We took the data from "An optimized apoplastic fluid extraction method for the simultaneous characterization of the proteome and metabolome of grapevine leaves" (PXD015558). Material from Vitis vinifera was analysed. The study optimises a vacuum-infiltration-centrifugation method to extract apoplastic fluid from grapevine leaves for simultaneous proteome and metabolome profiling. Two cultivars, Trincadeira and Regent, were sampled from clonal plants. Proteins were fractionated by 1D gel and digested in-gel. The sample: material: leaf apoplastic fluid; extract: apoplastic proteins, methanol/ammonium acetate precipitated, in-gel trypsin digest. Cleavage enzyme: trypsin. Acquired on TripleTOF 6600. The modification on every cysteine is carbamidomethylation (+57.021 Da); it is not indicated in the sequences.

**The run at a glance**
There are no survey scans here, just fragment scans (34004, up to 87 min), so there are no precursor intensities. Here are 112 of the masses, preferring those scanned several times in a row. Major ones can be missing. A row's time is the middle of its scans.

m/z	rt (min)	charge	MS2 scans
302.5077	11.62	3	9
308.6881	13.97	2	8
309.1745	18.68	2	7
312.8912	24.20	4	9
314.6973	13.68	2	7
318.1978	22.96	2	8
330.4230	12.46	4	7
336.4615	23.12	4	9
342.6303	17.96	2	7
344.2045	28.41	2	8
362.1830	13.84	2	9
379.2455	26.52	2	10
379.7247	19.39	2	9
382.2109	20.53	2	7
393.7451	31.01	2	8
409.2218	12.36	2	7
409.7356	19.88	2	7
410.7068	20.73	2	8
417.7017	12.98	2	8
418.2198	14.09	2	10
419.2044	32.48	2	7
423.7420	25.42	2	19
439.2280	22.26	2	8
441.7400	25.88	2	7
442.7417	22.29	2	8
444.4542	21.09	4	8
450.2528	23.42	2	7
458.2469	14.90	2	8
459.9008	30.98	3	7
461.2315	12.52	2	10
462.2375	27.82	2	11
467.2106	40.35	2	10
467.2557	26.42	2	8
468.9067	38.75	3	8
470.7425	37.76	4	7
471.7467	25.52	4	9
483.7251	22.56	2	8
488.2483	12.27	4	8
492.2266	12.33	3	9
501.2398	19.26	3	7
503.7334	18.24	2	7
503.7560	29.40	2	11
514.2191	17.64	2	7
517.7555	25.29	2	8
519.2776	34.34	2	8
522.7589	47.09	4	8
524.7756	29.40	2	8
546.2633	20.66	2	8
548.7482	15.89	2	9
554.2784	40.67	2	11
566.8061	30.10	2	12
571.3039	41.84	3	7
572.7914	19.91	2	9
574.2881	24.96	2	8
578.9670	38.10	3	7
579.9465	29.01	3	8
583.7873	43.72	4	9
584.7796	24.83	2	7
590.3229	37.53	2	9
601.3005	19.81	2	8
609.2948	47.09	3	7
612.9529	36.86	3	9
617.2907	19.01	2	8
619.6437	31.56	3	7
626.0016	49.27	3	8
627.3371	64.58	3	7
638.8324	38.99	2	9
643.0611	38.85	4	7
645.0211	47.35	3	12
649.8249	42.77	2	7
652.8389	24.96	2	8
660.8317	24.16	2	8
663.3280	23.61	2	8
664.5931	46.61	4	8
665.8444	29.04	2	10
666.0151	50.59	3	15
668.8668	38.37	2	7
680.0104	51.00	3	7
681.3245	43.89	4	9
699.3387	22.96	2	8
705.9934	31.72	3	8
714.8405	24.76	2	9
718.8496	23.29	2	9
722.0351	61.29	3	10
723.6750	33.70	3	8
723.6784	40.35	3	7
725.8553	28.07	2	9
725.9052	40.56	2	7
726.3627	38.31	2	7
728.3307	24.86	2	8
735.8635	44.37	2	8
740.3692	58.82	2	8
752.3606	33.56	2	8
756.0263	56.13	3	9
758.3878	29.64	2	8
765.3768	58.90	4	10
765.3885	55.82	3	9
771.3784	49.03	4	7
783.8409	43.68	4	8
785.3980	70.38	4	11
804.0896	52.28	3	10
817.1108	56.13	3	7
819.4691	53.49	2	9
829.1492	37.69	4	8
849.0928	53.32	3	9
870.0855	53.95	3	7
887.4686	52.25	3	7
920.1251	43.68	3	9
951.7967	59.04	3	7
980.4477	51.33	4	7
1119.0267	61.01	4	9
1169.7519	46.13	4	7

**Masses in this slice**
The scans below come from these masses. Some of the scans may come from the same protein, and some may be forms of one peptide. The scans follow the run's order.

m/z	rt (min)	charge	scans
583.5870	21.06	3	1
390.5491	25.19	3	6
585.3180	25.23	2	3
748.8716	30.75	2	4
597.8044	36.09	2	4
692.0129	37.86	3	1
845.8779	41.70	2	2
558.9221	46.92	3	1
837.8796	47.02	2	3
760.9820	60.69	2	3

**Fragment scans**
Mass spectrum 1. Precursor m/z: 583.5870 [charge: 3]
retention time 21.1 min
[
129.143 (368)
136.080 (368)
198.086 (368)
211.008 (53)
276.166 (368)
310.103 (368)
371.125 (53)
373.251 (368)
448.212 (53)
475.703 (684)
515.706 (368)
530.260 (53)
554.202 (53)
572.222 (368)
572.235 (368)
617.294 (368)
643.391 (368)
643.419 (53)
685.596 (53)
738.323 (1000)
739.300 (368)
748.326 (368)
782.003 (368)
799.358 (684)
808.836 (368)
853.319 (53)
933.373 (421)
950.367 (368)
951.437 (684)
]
Rank 1: SPNTDGINPDSCTNTR [0.90]
Protein: Probable polygalacturonase (GSVIVT00026920001, A7PZL3)
Explained peaks:
[
129.143 (368) = n/a
136.080 (368) = n/a
198.086 (368) = n/a
211.008 (53) = n/a
276.166 (368) = y2
310.103 (368) = n/a
371.125 (53) = n/a
373.251 (368) = n/a
448.212 (53) = n/a
475.703 (684) = y8^2+
515.706 (368) = n/a
530.260 (53) = n/a
554.202 (53) = n/a
572.222 (368) = n/a
572.235 (368) = b6
617.294 (368) = n/a
643.391 (368) = n/a
643.419 (53) = n/a
685.596 (53) = n/a
738.323 (1000) = y6
739.300 (368) = n/a
748.326 (368) = n/a
782.003 (368) = n/a
799.358 (684) = b8
808.836 (368) = n/a
853.319 (53) = n/a
933.373 (421) = y8-NH3
950.367 (368) = n/a
951.437 (684) = n/a
]

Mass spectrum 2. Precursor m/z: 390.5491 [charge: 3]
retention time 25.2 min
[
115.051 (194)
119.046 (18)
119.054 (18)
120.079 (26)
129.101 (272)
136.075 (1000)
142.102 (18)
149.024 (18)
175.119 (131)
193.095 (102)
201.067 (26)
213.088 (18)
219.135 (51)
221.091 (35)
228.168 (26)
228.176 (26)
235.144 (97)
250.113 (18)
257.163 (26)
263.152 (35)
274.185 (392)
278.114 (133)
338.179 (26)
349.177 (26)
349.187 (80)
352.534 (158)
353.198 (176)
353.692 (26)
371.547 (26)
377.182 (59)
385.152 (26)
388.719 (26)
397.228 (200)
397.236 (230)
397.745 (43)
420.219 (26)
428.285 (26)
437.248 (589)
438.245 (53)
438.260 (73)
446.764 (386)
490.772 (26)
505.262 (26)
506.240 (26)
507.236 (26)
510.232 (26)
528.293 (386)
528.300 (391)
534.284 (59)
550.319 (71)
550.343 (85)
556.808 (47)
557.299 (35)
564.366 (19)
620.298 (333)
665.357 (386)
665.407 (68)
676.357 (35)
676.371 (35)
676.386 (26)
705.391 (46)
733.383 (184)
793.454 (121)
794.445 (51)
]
Rank 1: GGYVKDIYVR [0.99]
Protein: Probable polygalacturonase (GSVIVT00026920001, A7PZL3)
Explained peaks:
[
115.051 (194) = b2
119.046 (18) = n/a
119.054 (18) = n/a
120.079 (26) = n/a
129.101 (272) = n/a
136.075 (1000) = imm. Y
142.102 (18) = n/a
149.024 (18) = n/a
175.119 (131) = y1
193.095 (102) = internal-GY-CO
201.067 (26) = n/a
213.088 (18) = n/a
219.135 (51) = y3^2+
221.091 (35) = internal-GY
228.168 (26) = internal-VK
228.176 (26) = n/a
235.144 (97) = n/a
250.113 (18) = a3
257.163 (26) = y2-NH3
263.152 (35) = n/a
274.185 (392) = y2
278.114 (133) = b3
338.179 (26) = n/a
349.177 (26) = n/a
349.187 (80) = a4
352.534 (158) = y8^3+
353.198 (176) = n/a
353.692 (26) = n/a
371.547 (26) = y9^3+
377.182 (59) = b4
385.152 (26) = n/a
388.719 (26) = y6-NH3^2+
397.228 (200) = y6^2+
397.236 (230) = n/a
397.745 (43) = n/a
420.219 (26) = y3-NH3
428.285 (26) = n/a
437.248 (589) = y3
438.245 (53) = y3 isotope
438.260 (73) = y7-NH3^2+
446.764 (386) = y7^2+
490.772 (26) = n/a
505.262 (26) = b5
506.240 (26) = n/a
507.236 (26) = n/a
510.232 (26) = n/a
528.293 (386) = n/a
528.300 (391) = y8^2+
534.284 (59) = n/a
550.319 (71) = n/a
550.343 (85) = y4
556.808 (47) = y9^2+
557.299 (35) = n/a
564.366 (19) = n/a
620.298 (333) = b6
665.357 (386) = y5
665.407 (68) = n/a
676.357 (35) = n/a
676.371 (35) = n/a
676.386 (26) = n/a
705.391 (46) = a7
733.383 (184) = b7
793.454 (121) = y6
794.445 (51) = y6 isotope
]

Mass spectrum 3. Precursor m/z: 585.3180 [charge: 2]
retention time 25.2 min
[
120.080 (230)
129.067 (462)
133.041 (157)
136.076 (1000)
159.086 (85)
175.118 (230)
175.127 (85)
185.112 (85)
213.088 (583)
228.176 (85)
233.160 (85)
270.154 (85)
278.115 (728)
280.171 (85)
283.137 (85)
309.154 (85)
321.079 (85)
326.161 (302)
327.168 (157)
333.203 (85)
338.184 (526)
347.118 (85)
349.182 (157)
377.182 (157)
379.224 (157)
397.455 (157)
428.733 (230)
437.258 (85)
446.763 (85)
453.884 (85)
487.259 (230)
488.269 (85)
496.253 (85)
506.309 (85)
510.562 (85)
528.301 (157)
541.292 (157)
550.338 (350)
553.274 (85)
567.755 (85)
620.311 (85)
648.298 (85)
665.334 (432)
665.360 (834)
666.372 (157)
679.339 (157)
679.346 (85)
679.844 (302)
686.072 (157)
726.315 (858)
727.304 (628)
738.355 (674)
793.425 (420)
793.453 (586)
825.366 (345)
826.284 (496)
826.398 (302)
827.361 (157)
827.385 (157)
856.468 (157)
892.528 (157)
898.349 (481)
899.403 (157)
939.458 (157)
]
The same neutral mass as scan 2, in a different charge state and at about the same time. Recurring here: scan 2's b6, y1, y3, y4, y5, y6, y7^2+ and y8^2+.
Rank 1: GGYVKDIYVR [0.99]
Protein: Probable polygalacturonase (GSVIVT00026920001, A7PZL3)
Explained peaks:
[
120.080 (230) = n/a
129.067 (462) = n/a
133.041 (157) = n/a
136.076 (1000) = imm. Y
159.086 (85) = n/a
175.118 (230) = y1
175.127 (85) = n/a
185.112 (85) = n/a
213.088 (583) = n/a
228.176 (85) = n/a
233.160 (85) = n/a
270.154 (85) = n/a
278.115 (728) = b3
280.171 (85) = n/a
283.137 (85) = n/a
309.154 (85) = n/a
321.079 (85) = n/a
326.161 (302) = n/a
327.168 (157) = n/a
333.203 (85) = n/a
338.184 (526) = n/a
347.118 (85) = n/a
349.182 (157) = a4
377.182 (157) = b4
379.224 (157) = n/a
397.455 (157) = n/a
428.733 (230) = n/a
437.258 (85) = y3
446.763 (85) = y7^2+
453.884 (85) = n/a
487.259 (230) = b5-H2O
488.269 (85) = b5-NH3
496.253 (85) = n/a
506.309 (85) = n/a
510.562 (85) = n/a
528.301 (157) = y8^2+
541.292 (157) = n/a
550.338 (350) = y4
553.274 (85) = n/a
567.755 (85) = n/a
620.311 (85) = b6
648.298 (85) = n/a
665.334 (432) = n/a
665.360 (834) = y5
666.372 (157) = y5 isotope
679.339 (157) = n/a
679.346 (85) = n/a
679.844 (302) = n/a
686.072 (157) = n/a
726.315 (858) = n/a
727.304 (628) = n/a
738.355 (674) = n/a
793.425 (420) = n/a
793.453 (586) = y6
825.366 (345) = n/a
826.284 (496) = n/a
826.398 (302) = n/a
827.361 (157) = n/a
827.385 (157) = n/a
856.468 (157) = n/a
892.528 (157) = y7
898.349 (481) = n/a
899.403 (157) = n/a
939.458 (157) = n/a
]

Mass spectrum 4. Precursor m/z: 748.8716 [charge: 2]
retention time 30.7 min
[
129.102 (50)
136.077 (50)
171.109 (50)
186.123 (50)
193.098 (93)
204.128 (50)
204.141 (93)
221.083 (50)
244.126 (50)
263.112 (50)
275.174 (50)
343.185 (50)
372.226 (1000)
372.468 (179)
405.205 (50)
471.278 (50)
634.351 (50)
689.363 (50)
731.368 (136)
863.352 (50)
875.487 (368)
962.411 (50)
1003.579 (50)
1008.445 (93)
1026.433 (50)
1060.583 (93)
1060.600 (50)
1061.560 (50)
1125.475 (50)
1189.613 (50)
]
Rank 1: YGSEGGAQLYVPAGK [0.99]
Protein: Probable polygalacturonase (GSVIVT00026920001, A7PZL3)
Explained peaks:
[
129.102 (50) = y1-H2O
136.077 (50) = imm. Y
171.109 (50) = n/a
186.123 (50) = y2-H2O
193.098 (93) = a2
204.128 (50) = y2
204.141 (93) = n/a
221.083 (50) = b2
244.126 (50) = n/a
263.112 (50) = n/a
275.174 (50) = y3
343.185 (50) = n/a
372.226 (1000) = y4
372.468 (179) = n/a
405.205 (50) = internal-QLY
471.278 (50) = y5
634.351 (50) = y6
689.363 (50) = n/a
731.368 (136) = n/a
863.352 (50) = b9
875.487 (368) = y8
962.411 (50) = n/a
1003.579 (50) = y10
1008.445 (93) = b10-H2O
1026.433 (50) = b10
1060.583 (93) = y11
1060.600 (50) = n/a
1061.560 (50) = n/a
1125.475 (50) = b11
1189.613 (50) = y12
]

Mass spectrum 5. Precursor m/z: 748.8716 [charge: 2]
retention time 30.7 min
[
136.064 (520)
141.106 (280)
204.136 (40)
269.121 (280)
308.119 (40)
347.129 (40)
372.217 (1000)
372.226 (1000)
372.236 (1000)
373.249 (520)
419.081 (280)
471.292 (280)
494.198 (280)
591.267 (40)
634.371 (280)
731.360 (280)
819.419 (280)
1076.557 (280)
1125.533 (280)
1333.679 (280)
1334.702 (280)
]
Rank 1: YGSEGGAQLYVPAGK [0.99]
Protein: Probable polygalacturonase (GSVIVT00026920001, A7PZL3)
Explained peaks:
[
136.064 (520) = n/a
141.106 (280) = n/a
204.136 (40) = y2
269.121 (280) = n/a
308.119 (40) = b3
347.129 (40) = n/a
372.217 (1000) = n/a
372.226 (1000) = y4
372.236 (1000) = n/a
373.249 (520) = n/a
419.081 (280) = n/a
471.292 (280) = y5
494.198 (280) = b5
591.267 (40) = n/a
634.371 (280) = y6
731.360 (280) = n/a
819.419 (280) = n/a
1076.557 (280) = n/a
1125.533 (280) = b11
1333.679 (280) = y14
1334.702 (280) = y14 isotope
]

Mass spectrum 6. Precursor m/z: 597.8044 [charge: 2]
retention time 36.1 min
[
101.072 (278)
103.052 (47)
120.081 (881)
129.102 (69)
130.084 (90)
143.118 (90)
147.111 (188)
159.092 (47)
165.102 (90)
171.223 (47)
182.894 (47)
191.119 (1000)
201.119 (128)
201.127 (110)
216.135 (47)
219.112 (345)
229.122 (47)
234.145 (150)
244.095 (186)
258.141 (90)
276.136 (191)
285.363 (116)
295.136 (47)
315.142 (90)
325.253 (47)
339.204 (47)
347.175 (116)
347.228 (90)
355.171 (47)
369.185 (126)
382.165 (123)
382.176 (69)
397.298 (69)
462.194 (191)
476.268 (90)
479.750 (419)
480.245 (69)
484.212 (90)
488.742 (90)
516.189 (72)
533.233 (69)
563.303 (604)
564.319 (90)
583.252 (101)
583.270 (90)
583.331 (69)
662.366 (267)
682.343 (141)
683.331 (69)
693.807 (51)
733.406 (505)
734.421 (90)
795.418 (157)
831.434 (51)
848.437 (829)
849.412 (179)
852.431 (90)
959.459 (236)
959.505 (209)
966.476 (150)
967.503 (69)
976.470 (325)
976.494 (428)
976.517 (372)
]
Rank 1: AFQDAVSELSK [0.99]
Protein: Probable polygalacturonase (GSVIVT00026920001, A7PZL3)
Explained peaks:
[
101.072 (278) = imm. Q
103.052 (47) = n/a
120.081 (881) = imm. F
129.102 (69) = y1-H2O
130.084 (90) = y1-NH3
143.118 (90) = n/a
147.111 (188) = y1
159.092 (47) = n/a
165.102 (90) = n/a
171.223 (47) = n/a
182.894 (47) = n/a
191.119 (1000) = a2
201.119 (128) = internal-LS
201.127 (110) = n/a
216.135 (47) = y2-H2O
219.112 (345) = b2
229.122 (47) = n/a
234.145 (150) = y2
244.095 (186) = internal-QD
258.141 (90) = internal-AVS
276.136 (191) = internal-FQ
285.363 (116) = n/a
295.136 (47) = n/a
315.142 (90) = n/a
325.253 (47) = n/a
339.204 (47) = n/a
347.175 (116) = b3
347.228 (90) = y3
355.171 (47) = n/a
369.185 (126) = n/a
382.165 (123) = n/a
382.176 (69) = n/a
397.298 (69) = n/a
462.194 (191) = b4
476.268 (90) = y4
479.750 (419) = y9-H2O^2+
480.245 (69) = y9-NH3^2+
484.212 (90) = n/a
488.742 (90) = y9^2+
516.189 (72) = n/a
533.233 (69) = b5
563.303 (604) = y5
564.319 (90) = n/a
583.252 (101) = n/a
583.270 (90) = n/a
583.331 (69) = n/a
662.366 (267) = y6
682.343 (141) = n/a
683.331 (69) = n/a
693.807 (51) = n/a
733.406 (505) = y7
734.421 (90) = y7 isotope
795.418 (157) = n/a
831.434 (51) = n/a
848.437 (829) = y8
849.412 (179) = n/a
852.431 (90) = n/a
959.459 (236) = y9-NH3
959.505 (209) = n/a
966.476 (150) = n/a
967.503 (69) = n/a
976.470 (325) = n/a
976.494 (428) = y9
976.517 (372) = n/a
]

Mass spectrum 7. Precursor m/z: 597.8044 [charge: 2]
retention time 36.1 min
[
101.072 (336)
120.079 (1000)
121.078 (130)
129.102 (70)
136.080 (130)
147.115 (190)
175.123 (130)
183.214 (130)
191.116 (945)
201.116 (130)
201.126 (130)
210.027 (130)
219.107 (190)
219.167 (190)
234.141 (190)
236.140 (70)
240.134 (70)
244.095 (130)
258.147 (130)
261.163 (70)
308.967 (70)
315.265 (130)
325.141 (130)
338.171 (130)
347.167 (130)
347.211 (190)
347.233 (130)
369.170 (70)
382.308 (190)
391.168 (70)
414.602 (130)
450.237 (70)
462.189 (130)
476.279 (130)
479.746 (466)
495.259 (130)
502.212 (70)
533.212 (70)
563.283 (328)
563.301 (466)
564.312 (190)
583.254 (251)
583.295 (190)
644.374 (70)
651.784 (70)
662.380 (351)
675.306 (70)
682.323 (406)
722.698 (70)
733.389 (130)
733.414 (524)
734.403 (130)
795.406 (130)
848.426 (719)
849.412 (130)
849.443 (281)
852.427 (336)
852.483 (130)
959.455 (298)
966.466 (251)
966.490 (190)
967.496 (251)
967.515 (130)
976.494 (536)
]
Same precursor as scan 6 and at about the same time. Recurring here: scan 6's y2, y3, y4, y5, y6, y7, y8 and y9.
Rank 1: AFQDAVSELSK [0.99]
Protein: Probable polygalacturonase (GSVIVT00026920001, A7PZL3)
Explained peaks:
[
101.072 (336) = imm. Q
120.079 (1000) = imm. F
121.078 (130) = n/a
129.102 (70) = y1-H2O
136.080 (130) = n/a
147.115 (190) = y1
175.123 (130) = n/a
183.214 (130) = n/a
191.116 (945) = a2
201.116 (130) = n/a
201.126 (130) = internal-LS
210.027 (130) = n/a
219.107 (190) = b2
219.167 (190) = n/a
234.141 (190) = y2
236.140 (70) = n/a
240.134 (70) = internal-AVS-H2O
244.095 (130) = internal-QD
258.147 (130) = internal-AVS
261.163 (70) = n/a
308.967 (70) = n/a
315.265 (130) = n/a
325.141 (130) = n/a
338.171 (130) = n/a
347.167 (130) = b3
347.211 (190) = n/a
347.233 (130) = y3
369.170 (70) = n/a
382.308 (190) = n/a
391.168 (70) = n/a
414.602 (130) = n/a
450.237 (70) = n/a
462.189 (130) = b4
476.279 (130) = y4
479.746 (466) = y9-H2O^2+
495.259 (130) = n/a
502.212 (70) = n/a
533.212 (70) = n/a
563.283 (328) = n/a
563.301 (466) = y5
564.312 (190) = y5 isotope
583.254 (251) = n/a
583.295 (190) = n/a
644.374 (70) = y6-H2O
651.784 (70) = n/a
662.380 (351) = y6
675.306 (70) = n/a
682.323 (406) = n/a
722.698 (70) = n/a
733.389 (130) = n/a
733.414 (524) = y7
734.403 (130) = n/a
795.406 (130) = n/a
848.426 (719) = y8
849.412 (130) = n/a
849.443 (281) = y8 isotope
852.427 (336) = n/a
852.483 (130) = n/a
959.455 (298) = y9-NH3
966.466 (251) = n/a
966.490 (190) = n/a
967.496 (251) = n/a
967.515 (130) = n/a
976.494 (536) = y9
]

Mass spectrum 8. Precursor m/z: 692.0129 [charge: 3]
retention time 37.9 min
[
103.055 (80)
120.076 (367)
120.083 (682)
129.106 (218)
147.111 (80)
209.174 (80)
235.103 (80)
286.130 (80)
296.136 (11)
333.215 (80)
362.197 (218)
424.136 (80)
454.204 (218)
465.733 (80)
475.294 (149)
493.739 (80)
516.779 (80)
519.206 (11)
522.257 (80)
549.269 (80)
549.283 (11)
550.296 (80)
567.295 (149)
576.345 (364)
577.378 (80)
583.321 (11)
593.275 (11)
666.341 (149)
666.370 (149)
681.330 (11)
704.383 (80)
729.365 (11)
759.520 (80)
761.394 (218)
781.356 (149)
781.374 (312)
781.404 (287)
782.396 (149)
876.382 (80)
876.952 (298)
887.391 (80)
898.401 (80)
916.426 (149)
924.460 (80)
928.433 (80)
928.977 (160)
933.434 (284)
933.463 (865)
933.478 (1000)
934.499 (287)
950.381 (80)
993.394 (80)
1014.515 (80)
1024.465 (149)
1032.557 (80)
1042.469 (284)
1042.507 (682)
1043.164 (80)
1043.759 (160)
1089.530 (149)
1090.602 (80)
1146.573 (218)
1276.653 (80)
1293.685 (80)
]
Rank 1: AHSASLVDFGGVGDGQTLNTK [0.99]
Protein: Probable polygalacturonase (GSVIVT00026920001, A7PZL3)
Explained peaks:
[
103.055 (80) = n/a
120.076 (367) = n/a
120.083 (682) = imm. F
129.106 (218) = y1-H2O
147.111 (80) = y1
209.174 (80) = n/a
235.103 (80) = n/a
286.130 (80) = n/a
296.136 (11) = b3
333.215 (80) = n/a
362.197 (218) = y3
424.136 (80) = n/a
454.204 (218) = b5
465.733 (80) = n/a
475.294 (149) = y4
493.739 (80) = n/a
516.779 (80) = y10^2+
519.206 (11) = n/a
522.257 (80) = n/a
549.269 (80) = n/a
549.283 (11) = b6-H2O
550.296 (80) = n/a
567.295 (149) = b6
576.345 (364) = y5
577.378 (80) = n/a
583.321 (11) = n/a
593.275 (11) = n/a
666.341 (149) = n/a
666.370 (149) = b7
681.330 (11) = n/a
704.383 (80) = y6
729.365 (11) = n/a
759.520 (80) = n/a
761.394 (218) = y7
781.356 (149) = n/a
781.374 (312) = b8
781.404 (287) = n/a
782.396 (149) = n/a
876.382 (80) = n/a
876.952 (298) = n/a
887.391 (80) = n/a
898.401 (80) = n/a
916.426 (149) = y9-NH3
924.460 (80) = y19-H2O^2+
928.433 (80) = b9
928.977 (160) = n/a
933.434 (284) = n/a
933.463 (865) = y9
933.478 (1000) = n/a
934.499 (287) = n/a
950.381 (80) = n/a
993.394 (80) = n/a
1014.515 (80) = y10-H2O
1024.465 (149) = b11-H2O
1032.557 (80) = y10
1042.469 (284) = n/a
1042.507 (682) = b11
1043.164 (80) = n/a
1043.759 (160) = n/a
1089.530 (149) = y11
1090.602 (80) = n/a
1146.573 (218) = y12
1276.653 (80) = y13-NH3
1293.685 (80) = y13
]

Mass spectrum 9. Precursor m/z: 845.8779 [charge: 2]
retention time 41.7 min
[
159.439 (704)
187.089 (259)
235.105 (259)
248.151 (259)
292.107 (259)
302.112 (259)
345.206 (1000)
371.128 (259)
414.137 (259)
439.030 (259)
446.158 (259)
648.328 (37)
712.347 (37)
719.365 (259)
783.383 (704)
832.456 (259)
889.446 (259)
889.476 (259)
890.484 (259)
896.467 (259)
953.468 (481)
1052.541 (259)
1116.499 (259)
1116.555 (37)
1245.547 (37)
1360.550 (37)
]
Rank 1: SGWDEYGIAYGM[Oxidation]PTK [0.99]
Protein: Probable polygalacturonase (GSVIVT00026920001, A7PZL3)
Explained peaks:
[
159.439 (704) = n/a
187.089 (259) = n/a
235.105 (259) = internal-AY
248.151 (259) = y2
292.107 (259) = n/a
302.112 (259) = internal-WD
345.206 (1000) = y3
371.128 (259) = n/a
414.137 (259) = n/a
439.030 (259) = n/a
446.158 (259) = b4
648.328 (37) = y6-CH4SO
712.347 (37) = y6
719.365 (259) = y7-CH4SO
783.383 (704) = y7
832.456 (259) = y8-CH4SO
889.446 (259) = n/a
889.476 (259) = y9-CH4SO
890.484 (259) = y9-CH4SO isotope
896.467 (259) = y8
953.468 (481) = y9
1052.541 (259) = y10-CH4SO
1116.499 (259) = n/a
1116.555 (37) = y10
1245.547 (37) = y11
1360.550 (37) = y12
]

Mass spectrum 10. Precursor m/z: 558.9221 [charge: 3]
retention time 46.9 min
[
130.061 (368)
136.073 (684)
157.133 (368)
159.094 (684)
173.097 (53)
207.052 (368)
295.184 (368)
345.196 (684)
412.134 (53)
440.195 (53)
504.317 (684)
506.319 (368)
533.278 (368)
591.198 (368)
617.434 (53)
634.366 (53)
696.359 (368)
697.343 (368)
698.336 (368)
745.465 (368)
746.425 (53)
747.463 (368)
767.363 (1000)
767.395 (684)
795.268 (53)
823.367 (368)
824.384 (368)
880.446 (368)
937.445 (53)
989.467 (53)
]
Rank 1: SGWDEYGIAYGMPTK [0.90]
Protein: Probable polygalacturonase (GSVIVT00026920001, A7PZL3)
Explained peaks:
[
130.061 (368) = n/a
136.073 (684) = imm. Y
157.133 (368) = n/a
159.094 (684) = imm. W
173.097 (53) = n/a
207.052 (368) = n/a
295.184 (368) = n/a
345.196 (684) = y3
412.134 (53) = n/a
440.195 (53) = n/a
504.317 (684) = n/a
506.319 (368) = n/a
533.278 (368) = y5
591.198 (368) = n/a
617.434 (53) = n/a
634.366 (53) = n/a
696.359 (368) = y6
697.343 (368) = n/a
698.336 (368) = n/a
745.465 (368) = n/a
746.425 (53) = n/a
747.463 (368) = n/a
767.363 (1000) = y7
767.395 (684) = n/a
795.268 (53) = b7
823.367 (368) = n/a
824.384 (368) = n/a
880.446 (368) = y8
937.445 (53) = y9
989.467 (53) = n/a
]

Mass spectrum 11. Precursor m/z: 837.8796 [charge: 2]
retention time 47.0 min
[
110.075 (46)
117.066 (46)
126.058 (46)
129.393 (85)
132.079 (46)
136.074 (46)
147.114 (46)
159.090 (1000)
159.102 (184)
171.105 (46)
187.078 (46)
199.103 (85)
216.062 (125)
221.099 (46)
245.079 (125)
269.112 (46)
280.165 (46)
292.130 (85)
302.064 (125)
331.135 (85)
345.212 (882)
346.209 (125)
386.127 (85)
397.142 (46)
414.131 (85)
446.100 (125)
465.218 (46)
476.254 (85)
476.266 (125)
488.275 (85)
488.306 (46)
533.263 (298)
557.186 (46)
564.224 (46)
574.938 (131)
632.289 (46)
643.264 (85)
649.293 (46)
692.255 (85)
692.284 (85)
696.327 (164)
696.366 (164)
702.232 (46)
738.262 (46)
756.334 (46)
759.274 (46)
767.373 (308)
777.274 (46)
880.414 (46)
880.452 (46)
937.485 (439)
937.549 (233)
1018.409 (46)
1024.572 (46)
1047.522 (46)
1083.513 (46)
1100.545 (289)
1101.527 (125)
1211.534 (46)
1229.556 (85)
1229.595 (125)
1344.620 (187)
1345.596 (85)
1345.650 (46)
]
Against scan 9, this peptide measures about 16.00 Da lighter. Shared peaks include that scan's y3. Moved by the same mass: scan 9's y7 to 767.373, y8 to 880.452, y9 to 937.485, y10 to 1100.545.
Rank 1: SGWDEYGIAYGMPTK [0.99]
Protein: Probable polygalacturonase (GSVIVT00026920001, A7PZL3)
Explained peaks:
[
110.075 (46) = n/a
117.066 (46) = a2
126.058 (46) = n/a
129.393 (85) = n/a
132.079 (46) = n/a
136.074 (46) = imm. Y
147.114 (46) = y1
159.090 (1000) = imm. W
159.102 (184) = n/a
171.105 (46) = n/a
187.078 (46) = n/a
199.103 (85) = internal-PT
216.062 (125) = n/a
221.099 (46) = n/a
245.079 (125) = internal-DE
269.112 (46) = n/a
280.165 (46) = n/a
292.130 (85) = internal-AYG
302.064 (125) = n/a
331.135 (85) = b3
345.212 (882) = y3
346.209 (125) = y3 isotope
386.127 (85) = n/a
397.142 (46) = n/a
414.131 (85) = n/a
446.100 (125) = n/a
465.218 (46) = n/a
476.254 (85) = y4
476.266 (125) = n/a
488.275 (85) = n/a
488.306 (46) = n/a
533.263 (298) = y5
557.186 (46) = b5-H2O
564.224 (46) = n/a
574.938 (131) = n/a
632.289 (46) = n/a
643.264 (85) = n/a
649.293 (46) = n/a
692.255 (85) = n/a
692.284 (85) = n/a
696.327 (164) = y6
696.366 (164) = n/a
702.232 (46) = n/a
738.262 (46) = b6
756.334 (46) = n/a
759.274 (46) = n/a
767.373 (308) = y7
777.274 (46) = b7-H2O
880.414 (46) = n/a
880.452 (46) = y8
937.485 (439) = y9
937.549 (233) = n/a
1018.409 (46) = n/a
1024.572 (46) = n/a
1047.522 (46) = n/a
1083.513 (46) = y10-NH3
1100.545 (289) = y10
1101.527 (125) = n/a
1211.534 (46) = y11-H2O
1229.556 (85) = n/a
1229.595 (125) = y11
1344.620 (187) = y12
1345.596 (85) = n/a
1345.650 (46) = n/a
]

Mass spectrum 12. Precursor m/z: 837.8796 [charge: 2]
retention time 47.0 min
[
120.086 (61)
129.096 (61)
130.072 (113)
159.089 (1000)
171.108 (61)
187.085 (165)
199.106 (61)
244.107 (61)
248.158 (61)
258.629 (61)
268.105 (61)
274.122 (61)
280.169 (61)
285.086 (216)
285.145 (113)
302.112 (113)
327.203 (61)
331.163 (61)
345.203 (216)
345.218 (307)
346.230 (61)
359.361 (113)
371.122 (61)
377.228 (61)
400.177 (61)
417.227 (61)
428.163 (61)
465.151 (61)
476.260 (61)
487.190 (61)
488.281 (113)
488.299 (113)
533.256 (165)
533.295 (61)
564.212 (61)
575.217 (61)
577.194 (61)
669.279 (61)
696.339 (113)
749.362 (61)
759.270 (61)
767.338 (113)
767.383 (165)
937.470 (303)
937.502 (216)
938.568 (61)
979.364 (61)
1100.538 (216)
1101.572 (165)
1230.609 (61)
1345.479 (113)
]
The same precursor as scan 11 and at about the same time. Shared peaks include scan 11's y3, y4, y5, y6, y7, y9 and y10.
Rank 1: SGWDEYGIAYGMPTK [0.99]
Protein: Probable polygalacturonase (GSVIVT00026920001, A7PZL3)
Explained peaks:
[
120.086 (61) = n/a
129.096 (61) = n/a
130.072 (113) = n/a
159.089 (1000) = imm. W
171.108 (61) = n/a
187.085 (165) = n/a
199.106 (61) = internal-PT
244.107 (61) = internal-GW
248.158 (61) = y2
258.629 (61) = n/a
268.105 (61) = n/a
274.122 (61) = internal-WD-CO
280.169 (61) = n/a
285.086 (216) = n/a
285.145 (113) = n/a
302.112 (113) = internal-WD
327.203 (61) = y3-H2O
331.163 (61) = n/a
345.203 (216) = n/a
345.218 (307) = y3
346.230 (61) = n/a
359.361 (113) = n/a
371.122 (61) = n/a
377.228 (61) = n/a
400.177 (61) = n/a
417.227 (61) = n/a
428.163 (61) = b4-H2O
465.151 (61) = n/a
476.260 (61) = y4
487.190 (61) = n/a
488.281 (113) = n/a
488.299 (113) = n/a
533.256 (165) = y5
533.295 (61) = n/a
564.212 (61) = n/a
575.217 (61) = b5
577.194 (61) = n/a
669.279 (61) = n/a
696.339 (113) = y6
749.362 (61) = y7-H2O
759.270 (61) = n/a
767.338 (113) = n/a
767.383 (165) = y7
937.470 (303) = y9
937.502 (216) = n/a
938.568 (61) = n/a
979.364 (61) = n/a
1100.538 (216) = y10
1101.572 (165) = n/a
1230.609 (61) = n/a
1345.479 (113) = n/a
]

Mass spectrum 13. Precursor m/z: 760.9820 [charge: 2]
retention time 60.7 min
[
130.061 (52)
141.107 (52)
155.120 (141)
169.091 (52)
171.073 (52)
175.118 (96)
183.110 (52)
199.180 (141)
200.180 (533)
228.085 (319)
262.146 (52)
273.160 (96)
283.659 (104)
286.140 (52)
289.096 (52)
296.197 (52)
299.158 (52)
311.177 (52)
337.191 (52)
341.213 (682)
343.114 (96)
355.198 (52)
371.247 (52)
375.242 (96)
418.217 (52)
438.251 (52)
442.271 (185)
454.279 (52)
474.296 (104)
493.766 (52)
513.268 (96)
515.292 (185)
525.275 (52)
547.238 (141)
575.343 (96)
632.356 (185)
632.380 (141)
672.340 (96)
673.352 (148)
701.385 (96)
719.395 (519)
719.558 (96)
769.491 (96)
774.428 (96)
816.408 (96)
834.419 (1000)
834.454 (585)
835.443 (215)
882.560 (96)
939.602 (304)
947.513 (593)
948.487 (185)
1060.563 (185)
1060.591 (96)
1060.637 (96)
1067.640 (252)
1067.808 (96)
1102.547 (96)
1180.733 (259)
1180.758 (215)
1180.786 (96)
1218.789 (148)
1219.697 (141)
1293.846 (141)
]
Rank 1: NILIQGITILAPVR [0.99]
Protein: Probable polygalacturonase (GSVIVT00026920001, A7PZL3)
Explained peaks:
[
130.061 (52) = n/a
141.107 (52) = n/a
155.120 (141) = n/a
169.091 (52) = n/a
171.073 (52) = n/a
175.118 (96) = y1
183.110 (52) = n/a
199.180 (141) = n/a
200.180 (533) = n/a
228.085 (319) = n/a
262.146 (52) = n/a
273.160 (96) = n/a
283.659 (104) = n/a
286.140 (52) = n/a
289.096 (52) = n/a
296.197 (52) = n/a
299.158 (52) = n/a
311.177 (52) = n/a
337.191 (52) = n/a
341.213 (682) = b3
343.114 (96) = n/a
355.198 (52) = n/a
371.247 (52) = y3
375.242 (96) = n/a
418.217 (52) = n/a
438.251 (52) = n/a
442.271 (185) = y4
454.279 (52) = n/a
474.296 (104) = n/a
493.766 (52) = n/a
513.268 (96) = n/a
515.292 (185) = n/a
525.275 (52) = n/a
547.238 (141) = n/a
575.343 (96) = n/a
632.356 (185) = n/a
632.380 (141) = n/a
672.340 (96) = n/a
673.352 (148) = n/a
701.385 (96) = n/a
719.395 (519) = n/a
719.558 (96) = n/a
769.491 (96) = y7
774.428 (96) = n/a
816.408 (96) = n/a
834.419 (1000) = n/a
834.454 (585) = n/a
835.443 (215) = n/a
882.560 (96) = y8
939.602 (304) = y9
947.513 (593) = n/a
948.487 (185) = n/a
1060.563 (185) = n/a
1060.591 (96) = n/a
1060.637 (96) = n/a
1067.640 (252) = y10
1067.808 (96) = n/a
1102.547 (96) = n/a
1180.733 (259) = y11
1180.758 (215) = n/a
1180.786 (96) = n/a
1218.789 (148) = n/a
1219.697 (141) = n/a
1293.846 (141) = y12
]

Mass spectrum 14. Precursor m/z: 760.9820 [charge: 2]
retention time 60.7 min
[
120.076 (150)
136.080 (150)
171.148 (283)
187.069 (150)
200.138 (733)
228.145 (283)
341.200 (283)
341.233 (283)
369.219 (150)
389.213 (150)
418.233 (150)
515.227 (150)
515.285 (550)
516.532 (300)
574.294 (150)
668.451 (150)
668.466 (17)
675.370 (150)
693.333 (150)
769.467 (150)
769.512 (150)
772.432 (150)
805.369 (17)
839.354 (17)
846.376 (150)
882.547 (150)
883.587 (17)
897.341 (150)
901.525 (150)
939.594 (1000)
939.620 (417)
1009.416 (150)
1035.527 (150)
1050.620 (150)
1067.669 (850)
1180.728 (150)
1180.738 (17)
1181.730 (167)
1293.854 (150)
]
Same precursor as scan 13 and at about the same time. Shared peaks include that scan's y8, y9, y11 and y12.
Rank 1: NILIQGITILAPVR [0.99]
Protein: Probable polygalacturonase (GSVIVT00026920001, A7PZL3)
Explained peaks:
[
120.076 (150) = n/a
136.080 (150) = n/a
171.148 (283) = n/a
187.069 (150) = n/a
200.138 (733) = a2
228.145 (283) = b2
341.200 (283) = n/a
341.233 (283) = b3
369.219 (150) = n/a
389.213 (150) = n/a
418.233 (150) = n/a
515.227 (150) = n/a
515.285 (550) = n/a
516.532 (300) = n/a
574.294 (150) = n/a
668.451 (150) = y6
668.466 (17) = n/a
675.370 (150) = n/a
693.333 (150) = n/a
769.467 (150) = n/a
769.512 (150) = y7
772.432 (150) = n/a
805.369 (17) = n/a
839.354 (17) = n/a
846.376 (150) = n/a
882.547 (150) = y8
883.587 (17) = n/a
897.341 (150) = n/a
901.525 (150) = n/a
939.594 (1000) = y9
939.620 (417) = n/a
1009.416 (150) = n/a
1035.527 (150) = n/a
1050.620 (150) = y10-NH3
1067.669 (850) = y10
1180.728 (150) = n/a
1180.738 (17) = y11
1181.730 (167) = n/a
1293.854 (150) = y12
]

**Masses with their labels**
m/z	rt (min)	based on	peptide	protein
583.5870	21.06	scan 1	SPNTDGINPDSCTNTR	GSVIVT00026920001
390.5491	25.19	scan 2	GGYVKDIYVR	GSVIVT00026920001
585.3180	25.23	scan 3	GGYVKDIYVR	GSVIVT00026920001
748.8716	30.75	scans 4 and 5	YGSEGGAQLYVPAGK	GSVIVT00026920001
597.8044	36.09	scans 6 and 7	AFQDAVSELSK	GSVIVT00026920001
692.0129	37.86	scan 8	AHSASLVDFGGVGDGQTLNTK	GSVIVT00026920001
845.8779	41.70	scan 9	SGWDEYGIAYGM[Oxidation]PTK	GSVIVT00026920001
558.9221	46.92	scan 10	SGWDEYGIAYGMPTK	GSVIVT00026920001
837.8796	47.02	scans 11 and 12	SGWDEYGIAYGMPTK	GSVIVT00026920001
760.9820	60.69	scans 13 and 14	NILIQGITILAPVR	GSVIVT00026920001

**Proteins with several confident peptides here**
- Scans 1, 2, 3, 4, 5, 6, 7, 8, 9, 10, 11, 12, 13 and 14: 7 peptides of Probable polygalacturonase (GSVIVT00026920001, A7PZL3). These scans cover residues 60-106, 232-261, 278-292 and 345-354 of its 491 residues.